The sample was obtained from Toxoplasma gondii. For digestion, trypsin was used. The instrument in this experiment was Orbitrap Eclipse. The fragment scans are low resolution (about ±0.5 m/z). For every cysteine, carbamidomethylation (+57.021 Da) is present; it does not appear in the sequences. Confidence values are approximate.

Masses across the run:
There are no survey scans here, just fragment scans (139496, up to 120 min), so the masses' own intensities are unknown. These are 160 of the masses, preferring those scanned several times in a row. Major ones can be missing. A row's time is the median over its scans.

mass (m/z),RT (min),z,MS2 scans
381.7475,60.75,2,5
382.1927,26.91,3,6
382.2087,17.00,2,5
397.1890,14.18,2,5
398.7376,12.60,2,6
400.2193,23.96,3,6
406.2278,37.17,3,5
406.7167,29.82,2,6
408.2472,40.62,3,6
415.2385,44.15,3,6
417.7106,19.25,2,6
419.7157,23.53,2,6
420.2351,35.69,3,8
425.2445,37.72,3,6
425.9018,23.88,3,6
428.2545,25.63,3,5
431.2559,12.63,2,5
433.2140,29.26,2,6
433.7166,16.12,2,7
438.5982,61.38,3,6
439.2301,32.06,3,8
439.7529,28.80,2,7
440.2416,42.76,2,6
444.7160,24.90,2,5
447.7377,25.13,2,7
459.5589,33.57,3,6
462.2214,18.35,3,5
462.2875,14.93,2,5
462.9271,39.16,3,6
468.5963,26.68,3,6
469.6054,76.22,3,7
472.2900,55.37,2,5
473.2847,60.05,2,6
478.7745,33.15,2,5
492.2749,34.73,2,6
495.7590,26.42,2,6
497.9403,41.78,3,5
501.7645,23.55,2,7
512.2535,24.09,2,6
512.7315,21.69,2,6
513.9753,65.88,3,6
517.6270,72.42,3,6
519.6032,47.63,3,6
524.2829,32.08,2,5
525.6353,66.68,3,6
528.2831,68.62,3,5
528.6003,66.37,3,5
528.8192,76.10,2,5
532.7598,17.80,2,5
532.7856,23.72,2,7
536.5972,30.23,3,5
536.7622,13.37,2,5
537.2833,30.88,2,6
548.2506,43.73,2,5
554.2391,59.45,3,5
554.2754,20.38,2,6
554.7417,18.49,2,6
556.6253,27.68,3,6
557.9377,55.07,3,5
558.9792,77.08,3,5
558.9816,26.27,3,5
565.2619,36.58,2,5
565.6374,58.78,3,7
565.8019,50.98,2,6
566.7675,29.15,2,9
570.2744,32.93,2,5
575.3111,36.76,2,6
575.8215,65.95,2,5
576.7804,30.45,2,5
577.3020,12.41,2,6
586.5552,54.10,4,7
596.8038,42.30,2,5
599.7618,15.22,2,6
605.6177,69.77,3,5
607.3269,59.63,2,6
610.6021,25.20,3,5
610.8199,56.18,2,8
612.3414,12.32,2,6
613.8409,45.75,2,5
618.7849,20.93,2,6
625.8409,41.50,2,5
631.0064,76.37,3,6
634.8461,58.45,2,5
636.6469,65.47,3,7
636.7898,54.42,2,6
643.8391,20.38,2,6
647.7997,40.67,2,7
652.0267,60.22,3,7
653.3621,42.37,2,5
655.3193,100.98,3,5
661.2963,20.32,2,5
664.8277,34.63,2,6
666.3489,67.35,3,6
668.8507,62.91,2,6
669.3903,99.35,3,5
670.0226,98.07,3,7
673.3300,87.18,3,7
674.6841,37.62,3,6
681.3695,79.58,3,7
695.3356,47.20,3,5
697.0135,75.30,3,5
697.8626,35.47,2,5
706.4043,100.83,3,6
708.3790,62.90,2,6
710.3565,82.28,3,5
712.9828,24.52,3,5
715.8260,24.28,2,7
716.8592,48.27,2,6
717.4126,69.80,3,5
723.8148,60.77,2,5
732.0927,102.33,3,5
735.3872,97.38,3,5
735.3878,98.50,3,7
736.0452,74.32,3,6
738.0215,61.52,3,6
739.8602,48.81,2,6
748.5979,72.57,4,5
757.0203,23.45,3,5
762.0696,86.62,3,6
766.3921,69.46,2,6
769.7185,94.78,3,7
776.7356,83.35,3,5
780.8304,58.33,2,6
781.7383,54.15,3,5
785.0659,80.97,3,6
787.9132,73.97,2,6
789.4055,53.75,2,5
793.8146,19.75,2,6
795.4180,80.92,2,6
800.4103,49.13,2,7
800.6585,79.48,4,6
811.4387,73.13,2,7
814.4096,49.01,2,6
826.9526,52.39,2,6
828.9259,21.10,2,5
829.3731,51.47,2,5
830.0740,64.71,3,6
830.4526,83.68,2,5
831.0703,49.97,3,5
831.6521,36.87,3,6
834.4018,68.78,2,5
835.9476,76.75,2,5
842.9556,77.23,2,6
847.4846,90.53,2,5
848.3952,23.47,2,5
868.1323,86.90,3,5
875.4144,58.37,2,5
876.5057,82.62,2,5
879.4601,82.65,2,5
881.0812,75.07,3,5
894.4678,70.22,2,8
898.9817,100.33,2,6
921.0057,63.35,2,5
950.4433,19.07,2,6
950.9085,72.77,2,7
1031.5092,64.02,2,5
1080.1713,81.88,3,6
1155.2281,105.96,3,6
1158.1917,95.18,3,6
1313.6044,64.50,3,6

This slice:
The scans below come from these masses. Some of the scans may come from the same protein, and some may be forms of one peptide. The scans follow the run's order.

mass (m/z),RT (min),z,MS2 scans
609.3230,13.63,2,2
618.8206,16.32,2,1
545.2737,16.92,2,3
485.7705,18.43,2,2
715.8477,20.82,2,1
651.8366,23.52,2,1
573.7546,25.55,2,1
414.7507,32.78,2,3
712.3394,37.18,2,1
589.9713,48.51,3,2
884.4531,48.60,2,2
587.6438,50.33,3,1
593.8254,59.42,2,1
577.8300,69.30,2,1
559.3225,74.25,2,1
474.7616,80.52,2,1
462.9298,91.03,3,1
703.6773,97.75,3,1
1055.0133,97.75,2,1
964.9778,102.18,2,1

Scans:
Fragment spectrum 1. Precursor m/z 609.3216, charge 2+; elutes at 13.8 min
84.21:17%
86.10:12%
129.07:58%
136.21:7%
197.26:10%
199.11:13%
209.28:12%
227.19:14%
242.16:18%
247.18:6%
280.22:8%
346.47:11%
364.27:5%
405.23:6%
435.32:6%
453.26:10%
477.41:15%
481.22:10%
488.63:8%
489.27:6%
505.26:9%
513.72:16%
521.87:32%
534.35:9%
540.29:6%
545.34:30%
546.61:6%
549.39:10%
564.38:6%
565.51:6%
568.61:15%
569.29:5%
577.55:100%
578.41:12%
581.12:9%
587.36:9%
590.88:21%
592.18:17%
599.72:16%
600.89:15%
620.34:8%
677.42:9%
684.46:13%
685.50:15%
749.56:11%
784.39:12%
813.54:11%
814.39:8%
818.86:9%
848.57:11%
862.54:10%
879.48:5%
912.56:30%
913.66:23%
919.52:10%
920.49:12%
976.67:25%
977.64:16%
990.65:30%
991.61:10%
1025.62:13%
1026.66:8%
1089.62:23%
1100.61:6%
Assignments: 684.46 y5 | 813.54 y6 | 976.67 y7 | 1089.62 y8 | 545.34 y8^2+ | 242.16 b2 | 405.23 b3 | 534.35 b4 | 129.07 y1-H2O | 587.36 b5-H2O | 86.10 imm(L/I) | 136.21 imm(Y) | 977.64 y7 isotope
Candidate sequences: {"KLYEAYM(ox)RK": "70%"}

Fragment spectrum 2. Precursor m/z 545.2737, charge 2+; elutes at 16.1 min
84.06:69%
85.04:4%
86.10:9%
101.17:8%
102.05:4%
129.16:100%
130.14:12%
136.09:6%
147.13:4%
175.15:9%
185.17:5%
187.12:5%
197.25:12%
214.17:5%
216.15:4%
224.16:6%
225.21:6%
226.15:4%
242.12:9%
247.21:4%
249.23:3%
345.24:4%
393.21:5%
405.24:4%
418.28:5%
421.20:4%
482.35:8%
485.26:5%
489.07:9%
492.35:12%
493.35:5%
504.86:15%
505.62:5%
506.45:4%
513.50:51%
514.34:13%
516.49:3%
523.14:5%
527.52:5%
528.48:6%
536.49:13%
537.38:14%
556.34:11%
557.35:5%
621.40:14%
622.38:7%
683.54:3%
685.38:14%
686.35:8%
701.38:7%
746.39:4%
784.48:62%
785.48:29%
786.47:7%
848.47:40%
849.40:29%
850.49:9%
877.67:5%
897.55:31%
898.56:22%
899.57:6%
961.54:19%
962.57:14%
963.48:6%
Assignments: 175.15 y1 | 485.26 y3 | 556.34 y4 | 685.38 y5 | 848.47 y6 | 961.54 y7 | 242.12 b2 | 405.24 b3 | 224.16 b2-H2O | 225.21 b2-NH3 | 516.49 b4-H2O | 897.55 b7-H2O | 101.17 a1 | 214.17 a2 | 536.49 parent-H2O^2+ | 86.10 imm(L/I) | 136.09 imm(Y) | 557.35 y4 isotope | 686.35 y5 isotope | 898.56 b7-H2O isotope | 962.57 y7 isotope
Candidate sequences: {"KLYEAYM(ox)R": "99%"}

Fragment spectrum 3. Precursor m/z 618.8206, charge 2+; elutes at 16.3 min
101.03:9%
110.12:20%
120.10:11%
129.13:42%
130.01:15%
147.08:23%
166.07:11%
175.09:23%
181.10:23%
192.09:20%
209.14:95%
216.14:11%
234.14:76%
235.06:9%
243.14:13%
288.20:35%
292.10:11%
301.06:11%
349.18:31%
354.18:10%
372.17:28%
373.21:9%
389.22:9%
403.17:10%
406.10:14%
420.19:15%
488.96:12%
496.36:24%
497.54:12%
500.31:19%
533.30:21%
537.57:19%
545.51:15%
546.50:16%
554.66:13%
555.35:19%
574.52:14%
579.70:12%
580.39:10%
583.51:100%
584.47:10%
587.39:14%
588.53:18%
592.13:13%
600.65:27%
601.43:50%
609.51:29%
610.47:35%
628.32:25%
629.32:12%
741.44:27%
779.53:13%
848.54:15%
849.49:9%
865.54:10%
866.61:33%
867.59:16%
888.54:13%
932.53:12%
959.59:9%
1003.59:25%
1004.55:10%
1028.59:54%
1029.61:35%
Assignments: 175.09 y1 | 288.20 y2 | 545.51 y4 | 779.53 y6 | 866.61 y7 | 129.13 b2 | 243.14 b3 | 354.18 b4-NH3 | 101.03 a2 | 120.10 imm(F) | 867.59 y7 isotope
Candidate sequences: {"GANQSSFKELR": "99%"}

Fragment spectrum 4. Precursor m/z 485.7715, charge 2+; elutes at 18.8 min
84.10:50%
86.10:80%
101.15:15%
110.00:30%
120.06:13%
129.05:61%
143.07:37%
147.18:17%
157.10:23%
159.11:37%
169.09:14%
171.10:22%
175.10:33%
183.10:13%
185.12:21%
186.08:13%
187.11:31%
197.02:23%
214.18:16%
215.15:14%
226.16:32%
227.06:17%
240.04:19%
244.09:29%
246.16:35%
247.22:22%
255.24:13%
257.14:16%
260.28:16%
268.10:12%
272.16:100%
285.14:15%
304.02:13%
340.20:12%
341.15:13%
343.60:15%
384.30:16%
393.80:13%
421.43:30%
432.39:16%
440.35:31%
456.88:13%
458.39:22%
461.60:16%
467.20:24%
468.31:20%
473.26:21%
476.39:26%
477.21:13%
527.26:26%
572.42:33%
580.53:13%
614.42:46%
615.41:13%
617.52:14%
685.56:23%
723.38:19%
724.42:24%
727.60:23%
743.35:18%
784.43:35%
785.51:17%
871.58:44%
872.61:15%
Assignments: 175.10 y1 | 272.16 y2 | 440.35 y4 | 527.26 y5 | 614.42 y6 | 784.43 y8 | 871.58 y9 | 187.11 b2 | 244.09 b3 | 157.10 y1-H2O | 169.09 b2-H2O | 226.16 b3-H2O | 159.11 a2 | 86.10 imm(L/I) | 615.41 y6 isotope | 785.51 y8 isotope | 872.61 y9 isotope
Candidate sequences: {"VSGLSSPAPR": "99%"}

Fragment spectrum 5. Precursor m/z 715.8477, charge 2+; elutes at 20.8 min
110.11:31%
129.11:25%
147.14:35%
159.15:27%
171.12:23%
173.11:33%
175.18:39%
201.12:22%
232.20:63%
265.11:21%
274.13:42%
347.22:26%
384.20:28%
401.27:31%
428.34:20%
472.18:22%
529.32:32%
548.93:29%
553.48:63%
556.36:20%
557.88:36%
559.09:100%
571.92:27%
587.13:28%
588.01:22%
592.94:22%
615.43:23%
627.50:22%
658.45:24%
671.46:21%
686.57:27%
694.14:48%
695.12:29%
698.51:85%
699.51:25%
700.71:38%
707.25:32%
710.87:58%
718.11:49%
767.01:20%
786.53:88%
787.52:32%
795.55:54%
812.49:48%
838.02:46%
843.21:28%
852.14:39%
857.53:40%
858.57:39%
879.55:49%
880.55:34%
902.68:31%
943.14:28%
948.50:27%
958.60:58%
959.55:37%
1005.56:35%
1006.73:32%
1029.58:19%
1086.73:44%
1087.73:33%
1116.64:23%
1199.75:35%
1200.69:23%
Assignments: 175.18 y1 | 401.27 y3 | 658.45 y6 | 786.53 y8 | 857.53 y9 | 958.60 y10 | 1029.58 y11 | 1086.73 y12 | 159.15 b2 | 274.13 b3 | 384.20 b5-H2O | 556.36 b7-H2O | 707.25 parent-H2O^2+ | 787.52 y8 isotope | 1087.73 y12 isotope
Candidate sequences: {"SADAGATAGAVSAPER": "99%"}

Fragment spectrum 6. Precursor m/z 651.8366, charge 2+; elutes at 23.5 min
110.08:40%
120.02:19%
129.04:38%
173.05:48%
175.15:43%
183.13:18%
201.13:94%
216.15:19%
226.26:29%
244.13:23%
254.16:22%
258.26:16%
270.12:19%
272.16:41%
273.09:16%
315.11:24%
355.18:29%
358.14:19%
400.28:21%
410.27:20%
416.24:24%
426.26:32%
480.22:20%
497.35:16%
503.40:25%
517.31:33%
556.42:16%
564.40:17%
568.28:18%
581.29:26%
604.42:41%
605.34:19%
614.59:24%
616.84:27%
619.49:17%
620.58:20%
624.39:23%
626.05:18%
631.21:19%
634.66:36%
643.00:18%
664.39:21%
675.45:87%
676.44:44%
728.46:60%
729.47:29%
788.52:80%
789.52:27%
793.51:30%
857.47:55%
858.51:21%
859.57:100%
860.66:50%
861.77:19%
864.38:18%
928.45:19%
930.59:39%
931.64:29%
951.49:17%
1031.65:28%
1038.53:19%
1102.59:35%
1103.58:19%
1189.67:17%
Assignments: 175.15 y1 | 503.40 y4 | 604.42 y5 | 675.45 y6 | 788.52 y7 | 859.57 y8 | 930.59 y9 | 1031.65 y10 | 1102.59 y11 | 201.13 b2 | 272.16 b3 | 183.13 b2-H2O | 254.16 b3-H2O | 355.18 b4-H2O | 426.26 b5-H2O | 497.35 b6-H2O | 173.05 a2 | 244.13 a3 | 416.24 a5 | 643.00 parent-H2O^2+ | 605.34 y5 isotope | 676.44 y6 isotope | 789.52 y7 isotope | 860.66 y8 isotope | 931.64 y9 isotope | 1103.58 y11 isotope
Candidate sequences: {"AEATAAIATAQER": "99%"}

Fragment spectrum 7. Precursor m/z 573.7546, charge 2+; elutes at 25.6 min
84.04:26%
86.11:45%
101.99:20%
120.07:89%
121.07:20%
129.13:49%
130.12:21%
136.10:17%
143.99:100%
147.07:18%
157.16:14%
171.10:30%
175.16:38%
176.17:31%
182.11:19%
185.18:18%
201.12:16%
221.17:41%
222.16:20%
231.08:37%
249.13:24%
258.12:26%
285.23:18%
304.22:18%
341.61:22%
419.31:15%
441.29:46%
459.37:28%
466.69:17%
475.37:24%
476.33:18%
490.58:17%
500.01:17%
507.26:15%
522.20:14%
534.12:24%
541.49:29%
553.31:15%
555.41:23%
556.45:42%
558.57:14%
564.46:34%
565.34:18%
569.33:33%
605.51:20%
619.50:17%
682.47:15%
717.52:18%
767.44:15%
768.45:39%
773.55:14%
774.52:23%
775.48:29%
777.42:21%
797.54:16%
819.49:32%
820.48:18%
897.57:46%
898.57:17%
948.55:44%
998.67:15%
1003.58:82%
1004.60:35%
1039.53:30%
Assignments: 175.16 y1 | 304.22 y2 | 419.31 y3 | 534.12 y4 | 819.49 y6 | 231.08 b2 | 157.16 y1-H2O | 101.99 a1 | 564.46 parent-H2O^2+ | 820.48 y6 isotope
Candidate sequences: {"ETPREDDER": "75%"}

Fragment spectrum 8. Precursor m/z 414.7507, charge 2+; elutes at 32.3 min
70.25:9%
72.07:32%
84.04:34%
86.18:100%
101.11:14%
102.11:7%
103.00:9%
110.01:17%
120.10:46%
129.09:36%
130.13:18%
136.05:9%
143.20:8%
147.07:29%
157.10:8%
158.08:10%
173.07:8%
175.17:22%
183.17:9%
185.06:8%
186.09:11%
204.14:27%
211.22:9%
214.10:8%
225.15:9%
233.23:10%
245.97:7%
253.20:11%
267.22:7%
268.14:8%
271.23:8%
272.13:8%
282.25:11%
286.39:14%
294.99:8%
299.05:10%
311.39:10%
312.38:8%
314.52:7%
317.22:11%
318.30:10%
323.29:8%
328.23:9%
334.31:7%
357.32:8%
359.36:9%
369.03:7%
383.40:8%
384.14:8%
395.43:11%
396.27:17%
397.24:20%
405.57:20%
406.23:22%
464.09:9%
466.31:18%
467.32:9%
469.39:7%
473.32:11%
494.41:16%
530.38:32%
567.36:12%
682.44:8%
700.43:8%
Assignments: 147.07 y1 | 204.14 y2 | 317.22 y3 | 473.32 y5 | 530.38 y6 | 700.43 y8 | 186.09 b2 | 299.05 b3 | 129.09 y1-H2O | 282.25 b3-NH3 | 101.11 a1 | 158.08 a2 | 271.23 a3 | 72.07 imm(V) | 86.18 imm(L/I)
Candidate sequences: {"QGLGGVLGK": "99%"}

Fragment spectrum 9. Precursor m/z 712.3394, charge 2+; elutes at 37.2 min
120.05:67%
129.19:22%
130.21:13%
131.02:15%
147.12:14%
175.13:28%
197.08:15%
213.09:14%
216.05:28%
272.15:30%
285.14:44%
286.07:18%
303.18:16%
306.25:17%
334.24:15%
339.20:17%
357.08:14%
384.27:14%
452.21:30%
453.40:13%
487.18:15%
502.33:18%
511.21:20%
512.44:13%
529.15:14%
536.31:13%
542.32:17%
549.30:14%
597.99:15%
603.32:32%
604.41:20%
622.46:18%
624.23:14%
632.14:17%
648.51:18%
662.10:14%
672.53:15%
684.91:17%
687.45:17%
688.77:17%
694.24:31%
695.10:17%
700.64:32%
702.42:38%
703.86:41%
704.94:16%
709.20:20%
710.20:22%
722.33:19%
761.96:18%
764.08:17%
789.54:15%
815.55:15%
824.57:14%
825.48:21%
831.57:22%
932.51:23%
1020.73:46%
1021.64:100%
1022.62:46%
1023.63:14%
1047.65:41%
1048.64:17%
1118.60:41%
Assignments: 175.13 y1 | 272.15 y2 | 502.33 y4 | 603.32 y5 | 702.42 y6 | 831.57 y7 | 932.51 y8 | 1047.65 y9 | 1118.60 y10 | 306.25 b3 | 722.33 b7 | 384.27 y3-NH3 | 120.05 imm(F) | 1048.64 y9 isotope
Candidate sequences: {"SAFADTEVTTEPR": "99%"}

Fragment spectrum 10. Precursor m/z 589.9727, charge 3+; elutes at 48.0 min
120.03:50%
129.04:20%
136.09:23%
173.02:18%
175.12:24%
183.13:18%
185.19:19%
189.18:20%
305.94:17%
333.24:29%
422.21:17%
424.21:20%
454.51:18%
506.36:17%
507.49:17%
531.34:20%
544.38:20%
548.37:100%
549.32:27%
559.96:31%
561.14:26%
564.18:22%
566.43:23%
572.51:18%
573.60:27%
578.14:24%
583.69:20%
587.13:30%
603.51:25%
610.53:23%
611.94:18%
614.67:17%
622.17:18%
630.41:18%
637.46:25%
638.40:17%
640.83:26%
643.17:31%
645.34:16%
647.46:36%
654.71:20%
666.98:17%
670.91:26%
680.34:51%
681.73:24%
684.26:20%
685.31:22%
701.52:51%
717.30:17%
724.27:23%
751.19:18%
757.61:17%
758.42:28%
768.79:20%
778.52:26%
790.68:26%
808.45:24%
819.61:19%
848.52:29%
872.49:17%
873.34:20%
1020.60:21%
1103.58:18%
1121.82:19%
Assignments: 175.12 y1 | 333.24 y3 | 548.37 y5 | 647.46 y6 | 701.52 b6 | 848.52 b7 | 1020.60 b9 | 531.34 y5-NH3 | 630.41 y6-NH3 | 1103.58 b10-H2O | 120.03 imm(F) | 136.09 imm(Y) | 549.32 y5 isotope
Candidate sequences: {"KPQYALFGDTVNTASR": "90%"}

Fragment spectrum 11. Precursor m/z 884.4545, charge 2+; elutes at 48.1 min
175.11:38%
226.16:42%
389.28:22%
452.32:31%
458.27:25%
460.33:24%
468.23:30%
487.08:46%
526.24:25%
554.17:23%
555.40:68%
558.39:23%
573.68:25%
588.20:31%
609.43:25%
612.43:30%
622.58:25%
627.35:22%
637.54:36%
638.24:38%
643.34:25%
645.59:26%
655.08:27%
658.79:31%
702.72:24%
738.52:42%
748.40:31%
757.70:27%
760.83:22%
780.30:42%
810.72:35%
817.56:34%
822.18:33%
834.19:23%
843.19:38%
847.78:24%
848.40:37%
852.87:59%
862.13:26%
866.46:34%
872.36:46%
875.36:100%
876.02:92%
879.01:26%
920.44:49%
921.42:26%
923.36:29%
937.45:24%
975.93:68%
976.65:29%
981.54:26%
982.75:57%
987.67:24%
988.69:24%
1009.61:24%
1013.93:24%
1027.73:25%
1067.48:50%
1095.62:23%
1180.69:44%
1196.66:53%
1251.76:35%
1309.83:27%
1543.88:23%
Assignments: 175.11 y1 | 748.40 y7 | 920.44 y9 | 1067.48 y10 | 1180.69 y11 | 1251.76 y12 | 226.16 b2 | 588.20 b5 | 848.40 b7 | 875.36 parent-H2O^2+ | 921.42 y9 isotope
Candidate sequences: {"KPQYALFGDTVNTASR": "90%"}

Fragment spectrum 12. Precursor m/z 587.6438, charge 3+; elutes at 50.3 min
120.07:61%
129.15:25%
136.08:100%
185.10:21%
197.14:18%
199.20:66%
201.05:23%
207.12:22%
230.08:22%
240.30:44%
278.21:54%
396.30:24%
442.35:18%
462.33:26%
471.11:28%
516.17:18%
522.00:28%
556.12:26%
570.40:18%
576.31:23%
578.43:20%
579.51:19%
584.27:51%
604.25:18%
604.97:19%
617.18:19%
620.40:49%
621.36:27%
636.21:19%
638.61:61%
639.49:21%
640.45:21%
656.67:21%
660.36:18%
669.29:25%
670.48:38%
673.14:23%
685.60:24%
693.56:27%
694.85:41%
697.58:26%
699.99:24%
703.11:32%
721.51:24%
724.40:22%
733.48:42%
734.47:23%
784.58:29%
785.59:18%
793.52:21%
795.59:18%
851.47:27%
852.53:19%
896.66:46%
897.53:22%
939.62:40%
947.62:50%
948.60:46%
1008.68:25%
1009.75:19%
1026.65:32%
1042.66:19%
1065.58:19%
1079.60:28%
Assignments: 721.51 y6 | 1008.68 y9 | 1079.60 y10 | 638.61 y12^2+ | 703.11 y13^2+ | 230.08 a3 | 120.07 imm(F) | 1009.75 y9 isotope
Candidate sequences: {"GSLVEPVASEAFSSKPR": "95%"}

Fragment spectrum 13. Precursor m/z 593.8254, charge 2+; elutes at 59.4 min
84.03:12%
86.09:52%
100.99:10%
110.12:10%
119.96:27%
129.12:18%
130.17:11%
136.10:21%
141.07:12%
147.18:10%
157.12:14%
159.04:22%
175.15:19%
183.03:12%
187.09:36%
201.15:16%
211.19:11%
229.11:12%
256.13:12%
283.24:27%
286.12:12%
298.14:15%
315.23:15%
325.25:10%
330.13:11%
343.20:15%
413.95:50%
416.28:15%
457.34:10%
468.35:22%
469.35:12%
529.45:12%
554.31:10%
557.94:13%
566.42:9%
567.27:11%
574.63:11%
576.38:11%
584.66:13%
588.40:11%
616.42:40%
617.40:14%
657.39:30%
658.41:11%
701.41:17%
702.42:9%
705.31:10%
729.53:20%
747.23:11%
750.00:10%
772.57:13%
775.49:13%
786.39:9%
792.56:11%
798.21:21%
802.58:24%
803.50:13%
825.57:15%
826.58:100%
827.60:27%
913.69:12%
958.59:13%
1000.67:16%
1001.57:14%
Assignments: 175.15 y1 | 416.28 y4 | 529.45 y5 | 616.42 y6 | 729.53 y7 | 826.58 y8 | 413.95 y8^2+ | 913.69 y9 | 457.34 y9^2+ | 1000.67 y10 | 187.09 b2 | 157.12 y1-H2O | 256.13 b3-H2O | 343.20 b4-H2O | 159.04 a2 | 86.09 imm(L/I) | 617.40 y6 isotope | 827.60 y8 isotope
Candidate sequences: {"GESSPLSIAGIR": "99%"}

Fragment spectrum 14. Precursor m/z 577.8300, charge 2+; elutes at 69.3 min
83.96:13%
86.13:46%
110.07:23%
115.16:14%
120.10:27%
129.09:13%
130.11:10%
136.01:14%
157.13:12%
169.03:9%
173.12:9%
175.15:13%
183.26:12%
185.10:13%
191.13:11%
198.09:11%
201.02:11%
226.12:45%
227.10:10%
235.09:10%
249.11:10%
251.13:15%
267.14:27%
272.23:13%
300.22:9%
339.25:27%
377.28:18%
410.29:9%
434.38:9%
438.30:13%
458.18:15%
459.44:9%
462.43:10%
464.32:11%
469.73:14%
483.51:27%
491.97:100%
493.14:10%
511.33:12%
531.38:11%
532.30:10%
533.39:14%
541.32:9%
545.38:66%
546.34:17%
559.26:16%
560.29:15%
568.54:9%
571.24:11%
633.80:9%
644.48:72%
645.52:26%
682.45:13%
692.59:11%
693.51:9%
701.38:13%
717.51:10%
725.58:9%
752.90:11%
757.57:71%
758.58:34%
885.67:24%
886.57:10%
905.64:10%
Assignments: 175.15 y1 | 545.38 y5 | 644.48 y6 | 757.57 y7 | 885.67 y8 | 491.97 y9^2+ | 173.12 b2 | 511.33 b5 | 157.13 y1-H2O | 905.64 b9-H2O | 86.13 imm(L/I) | 546.34 y5 isotope | 645.52 y6 isotope | 758.58 y7 isotope | 886.57 y8 isotope
Candidate sequences: {"GDPQLVSLLGR": "99%"}

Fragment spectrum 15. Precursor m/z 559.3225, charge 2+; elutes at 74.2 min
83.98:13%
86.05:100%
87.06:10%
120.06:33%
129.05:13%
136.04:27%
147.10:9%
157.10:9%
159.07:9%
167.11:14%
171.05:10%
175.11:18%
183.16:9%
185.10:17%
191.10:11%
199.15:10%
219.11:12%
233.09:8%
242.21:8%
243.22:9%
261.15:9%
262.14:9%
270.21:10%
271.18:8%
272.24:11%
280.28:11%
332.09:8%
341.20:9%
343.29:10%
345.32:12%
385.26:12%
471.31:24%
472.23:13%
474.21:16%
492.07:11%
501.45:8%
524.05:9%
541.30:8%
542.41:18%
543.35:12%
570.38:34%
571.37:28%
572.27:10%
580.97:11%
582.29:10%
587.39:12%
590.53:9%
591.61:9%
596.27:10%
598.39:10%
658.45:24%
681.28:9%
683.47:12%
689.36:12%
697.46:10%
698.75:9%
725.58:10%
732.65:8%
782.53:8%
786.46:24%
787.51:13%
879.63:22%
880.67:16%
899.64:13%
Assignments: 175.11 y1 | 345.32 y3 | 474.21 y4 | 587.39 y5 | 658.45 y6 | 786.46 y7 | 899.64 y8 | 524.05 y9^2+ | 219.11 b2 | 332.09 b3 | 157.10 y1-H2O | 270.21 y2-H2O | 570.38 y5-NH3 | 191.10 a2 | 86.05 imm(L/I) | 120.06 imm(F) | 787.51 y7 isotope
Candidate sequences: {"AFIQALEGLR": "99%"}

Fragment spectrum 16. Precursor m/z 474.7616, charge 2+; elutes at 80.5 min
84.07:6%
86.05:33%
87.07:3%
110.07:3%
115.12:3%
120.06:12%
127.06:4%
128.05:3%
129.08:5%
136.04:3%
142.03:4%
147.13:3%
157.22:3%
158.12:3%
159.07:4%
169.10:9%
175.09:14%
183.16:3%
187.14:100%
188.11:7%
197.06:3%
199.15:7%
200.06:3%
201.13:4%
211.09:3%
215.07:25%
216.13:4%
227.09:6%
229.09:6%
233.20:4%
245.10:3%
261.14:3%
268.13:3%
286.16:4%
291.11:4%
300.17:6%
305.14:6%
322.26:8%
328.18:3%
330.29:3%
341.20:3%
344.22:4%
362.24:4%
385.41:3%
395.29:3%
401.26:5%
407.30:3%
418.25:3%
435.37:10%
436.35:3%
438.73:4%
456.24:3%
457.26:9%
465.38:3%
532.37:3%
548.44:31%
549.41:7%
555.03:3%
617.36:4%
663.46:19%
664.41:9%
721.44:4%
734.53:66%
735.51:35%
Assignments: 175.09 y1 | 322.26 y2 | 435.37 y3 | 548.44 y4 | 663.46 y5 | 734.53 y6 | 215.07 b2 | 286.16 b3 | 401.26 b4 | 157.22 y1-H2O | 268.13 b3-H2O | 187.14 a2 | 86.05 imm(L/I) | 120.06 imm(F) | 436.35 y3 isotope | 549.41 y4 isotope | 664.41 y5 isotope | 735.51 y6 isotope
Candidate sequences: {"DVADLLFR": "99%"}

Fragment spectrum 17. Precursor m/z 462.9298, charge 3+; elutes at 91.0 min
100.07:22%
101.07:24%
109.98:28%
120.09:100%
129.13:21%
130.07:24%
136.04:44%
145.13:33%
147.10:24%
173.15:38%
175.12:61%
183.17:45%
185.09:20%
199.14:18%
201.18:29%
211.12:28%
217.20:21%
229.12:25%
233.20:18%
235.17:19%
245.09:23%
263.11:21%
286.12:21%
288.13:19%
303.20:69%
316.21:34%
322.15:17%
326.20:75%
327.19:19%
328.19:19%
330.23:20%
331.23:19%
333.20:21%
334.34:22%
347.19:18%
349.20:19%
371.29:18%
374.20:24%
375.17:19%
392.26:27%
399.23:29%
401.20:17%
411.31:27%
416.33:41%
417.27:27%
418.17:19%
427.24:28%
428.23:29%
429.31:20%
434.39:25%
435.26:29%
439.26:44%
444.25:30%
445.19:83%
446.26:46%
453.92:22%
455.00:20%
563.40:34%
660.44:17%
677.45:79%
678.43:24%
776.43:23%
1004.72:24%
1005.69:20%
Assignments: 175.12 y1 | 303.20 y2 | 416.33 y3 | 563.40 y4 | 677.45 y5 | 776.43 y6 | 445.19 y7^2+ | 1004.72 y8 | 173.15 b2 | 660.44 y5-NH3 | 145.13 a2 | 120.09 imm(F) | 678.43 y5 isotope
Candidate sequences: {"ATPLDIVNFIQR": "99%"}

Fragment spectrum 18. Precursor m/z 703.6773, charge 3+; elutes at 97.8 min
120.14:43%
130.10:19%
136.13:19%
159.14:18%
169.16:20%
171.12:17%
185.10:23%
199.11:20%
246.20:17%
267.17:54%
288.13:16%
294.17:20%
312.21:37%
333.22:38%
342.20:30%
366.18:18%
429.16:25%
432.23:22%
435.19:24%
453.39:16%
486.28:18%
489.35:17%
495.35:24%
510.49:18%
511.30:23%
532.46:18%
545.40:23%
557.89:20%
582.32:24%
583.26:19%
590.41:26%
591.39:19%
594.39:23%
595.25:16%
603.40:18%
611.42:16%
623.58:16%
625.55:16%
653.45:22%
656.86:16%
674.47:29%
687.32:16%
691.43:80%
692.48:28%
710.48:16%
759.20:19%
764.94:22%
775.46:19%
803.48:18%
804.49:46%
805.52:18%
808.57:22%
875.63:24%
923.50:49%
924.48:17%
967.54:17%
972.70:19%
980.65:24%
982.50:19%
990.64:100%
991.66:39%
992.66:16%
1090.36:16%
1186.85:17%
Assignments: 333.22 y2 | 432.23 y3 | 489.35 y4 | 590.41 y5 | 691.43 y6 | 804.49 y7 | 875.63 y8 | 990.64 y9 | 545.40 y10^2+ | 1186.85 y11 | 366.18 b3 | 495.35 b4 | 582.32 b5 | 923.50 b8 | 653.45 b12^2+ | 674.47 y6-NH3 | 267.17 a2 | 120.14 imm(F) | 159.14 imm(W) | 692.48 y6 isotope | 805.52 y7 isotope | 924.48 b8 isotope | 991.66 y9 isotope
Candidate sequences: {"FFAESPEDPVDALTTGVWK": "99%"}

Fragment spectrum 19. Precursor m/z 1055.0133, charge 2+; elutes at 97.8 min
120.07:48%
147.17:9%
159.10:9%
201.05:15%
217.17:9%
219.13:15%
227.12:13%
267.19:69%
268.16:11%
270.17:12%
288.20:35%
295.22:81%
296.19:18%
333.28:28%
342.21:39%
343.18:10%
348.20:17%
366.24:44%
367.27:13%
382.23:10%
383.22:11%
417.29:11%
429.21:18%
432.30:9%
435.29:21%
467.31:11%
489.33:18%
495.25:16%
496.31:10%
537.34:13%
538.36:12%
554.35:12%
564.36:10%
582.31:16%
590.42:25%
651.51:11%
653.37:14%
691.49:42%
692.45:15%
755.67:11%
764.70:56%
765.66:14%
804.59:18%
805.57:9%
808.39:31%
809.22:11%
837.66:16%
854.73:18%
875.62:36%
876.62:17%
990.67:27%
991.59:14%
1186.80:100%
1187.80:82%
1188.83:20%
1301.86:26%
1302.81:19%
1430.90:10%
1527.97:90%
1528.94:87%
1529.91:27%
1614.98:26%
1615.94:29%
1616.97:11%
Same neutral mass as scan 18, at another charge and at about the same time. Shared peaks include that scan's y3, y4, y5, y6, y7, y8, y9 and y11.
Assignments: 147.17 y1 | 333.28 y2 | 432.30 y3 | 489.33 y4 | 590.42 y5 | 691.49 y6 | 804.59 y7 | 875.62 y8 | 990.67 y9 | 1186.80 y11 | 1301.86 y12 | 1430.90 y13 | 1527.97 y14 | 764.70 y14^2+ | 1614.98 y15 | 295.22 b2 | 366.24 b3 | 495.25 b4 | 582.31 b5 | 808.39 b7 | 755.67 y14-H2O^2+ | 348.20 b3-H2O | 564.36 b5-H2O | 267.19 a2 | 467.31 a4 | 554.35 a5 | 651.51 y12^2+ or a6 | 159.10 imm(W) | 367.27 b3 isotope | 692.45 y6 isotope | 805.57 y7 isotope | 809.22 b7 isotope | 876.62 y8 isotope | 991.59 y9 isotope | 1187.80 y11 isotope | 1302.81 y12 isotope | 1528.94 y14 isotope | 1615.94 y15 isotope
Candidate sequences: {"FFAESPEDPVDALTTGVWK": "99%"}

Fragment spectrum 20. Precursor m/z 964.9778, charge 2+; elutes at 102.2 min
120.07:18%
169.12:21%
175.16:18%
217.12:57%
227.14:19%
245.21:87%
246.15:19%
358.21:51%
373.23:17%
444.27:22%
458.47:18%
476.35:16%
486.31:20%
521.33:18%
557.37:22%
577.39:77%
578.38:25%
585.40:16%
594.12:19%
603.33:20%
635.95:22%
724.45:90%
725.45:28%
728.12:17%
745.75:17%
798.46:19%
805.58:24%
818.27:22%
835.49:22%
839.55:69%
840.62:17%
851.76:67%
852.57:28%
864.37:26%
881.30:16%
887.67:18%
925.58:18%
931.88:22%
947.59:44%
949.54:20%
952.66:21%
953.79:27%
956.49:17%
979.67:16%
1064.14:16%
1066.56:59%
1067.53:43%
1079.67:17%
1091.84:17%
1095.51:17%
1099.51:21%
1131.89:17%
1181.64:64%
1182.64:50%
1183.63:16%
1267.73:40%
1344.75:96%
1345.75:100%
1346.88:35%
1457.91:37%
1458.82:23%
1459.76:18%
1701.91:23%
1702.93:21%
Assignments: 175.16 y1 | 577.39 y5 | 724.45 y6 | 839.55 y7 | 952.66 y8 | 1066.56 y9 | 1181.64 y10 | 1344.75 y11 | 1457.91 y12 | 1701.91 y14 | 851.76 y14^2+ | 585.40 b6 | 444.27 a5 | 557.37 a6 | 835.49 a8 | 949.54 a9 | 120.07 imm(F) | 578.38 y5 isotope | 725.45 y6 isotope | 840.62 y7 isotope | 1067.53 y9 isotope | 1182.64 y10 isotope | 1345.75 y11 isotope | 1458.82 y12 isotope | 1702.93 y14 isotope
Candidate sequences: {"AGVPFLYDNIDFPTGFR": "99%"}

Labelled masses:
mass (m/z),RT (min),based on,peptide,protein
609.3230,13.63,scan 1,KLYEAYM(ox)RK (uncertain),"Dense granule protein DG32 (A0A125YME4), if the peptide is right"
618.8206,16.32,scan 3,GANQSSFKELR,Dense granule protein DG32 (A0A125YME4)
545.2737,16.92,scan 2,KLYEAYM(ox)R,Dense granule protein DG32 (A0A125YME4)
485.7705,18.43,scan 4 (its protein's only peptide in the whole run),VSGLSSPAPR,Uncharacterized protein (S8F6I9) (rests on one peptide)
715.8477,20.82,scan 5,SADAGATAGAVSAPER,Uncharacterized protein (S8F8F0)
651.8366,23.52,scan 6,AEATAAIATAQER,Transmembrane protein (S8EYV0)
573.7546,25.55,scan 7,ETPREDDER (uncertain),"guanylate cyclase (S8GT16), if the peptide is right"
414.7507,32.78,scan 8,QGLGGVLGK,Dense granule protein DG32 (A0A125YME4)
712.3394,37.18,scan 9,SAFADTEVTTEPR,Transmembrane protein (S8EYV0)
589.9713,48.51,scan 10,KPQYALFGDTVNTASR,guanylate cyclase (S8GT16)
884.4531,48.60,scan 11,KPQYALFGDTVNTASR,guanylate cyclase (S8GT16)
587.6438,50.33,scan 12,GSLVEPVASEAFSSKPR,Transmembrane protein (S8EYV0)
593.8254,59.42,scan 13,GESSPLSIAGIR,guanylate cyclase (S8GT16)
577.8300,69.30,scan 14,GDPQLVSLLGR,guanylate cyclase (S8GT16)
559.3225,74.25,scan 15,AFIQALEGLR,Transmembrane protein (S8EYV0)
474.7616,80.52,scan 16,DVADLLFR,guanylate cyclase (S8GT16)
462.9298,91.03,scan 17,ATPLDIVNFIQR,guanylate cyclase (S8GT16)
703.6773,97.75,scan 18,FFAESPEDPVDALTTGVWK,Dense granule protein DG32 (A0A125YME4)
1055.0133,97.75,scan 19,FFAESPEDPVDALTTGVWK,Dense granule protein DG32 (A0A125YME4)
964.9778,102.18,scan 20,AGVPFLYDNIDFPTGFR,guanylate cyclase (S8GT16)

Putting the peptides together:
- Scans 2, 3, 8, 18 and 19: 4 peptides of Dense granule protein DG32 (TGME49_297880, A0A125YME4). These scans cover residues 65-73, 107-125 and 127-145 of its 219 residues. Scan 1 may belong here too.
- Scans 6, 9, 12 and 15: 4 peptides of Transmembrane protein (TGME49_267690, S8EYV0). These scans cover residues 402-414, 975-991, 1139-1151 and 1584-1593 of its 1928 residues.
- Scans 10, 11, 13, 14, 16, 17 and 20: 6 peptides of guanylate cyclase (TGME49_254370, S8GT16). These scans cover residues 284-295, 322-333, 1198-1214, 1359-1369, 1601-1608 and 3133-3148 of its 4367 residues. Scan 7 may belong here too.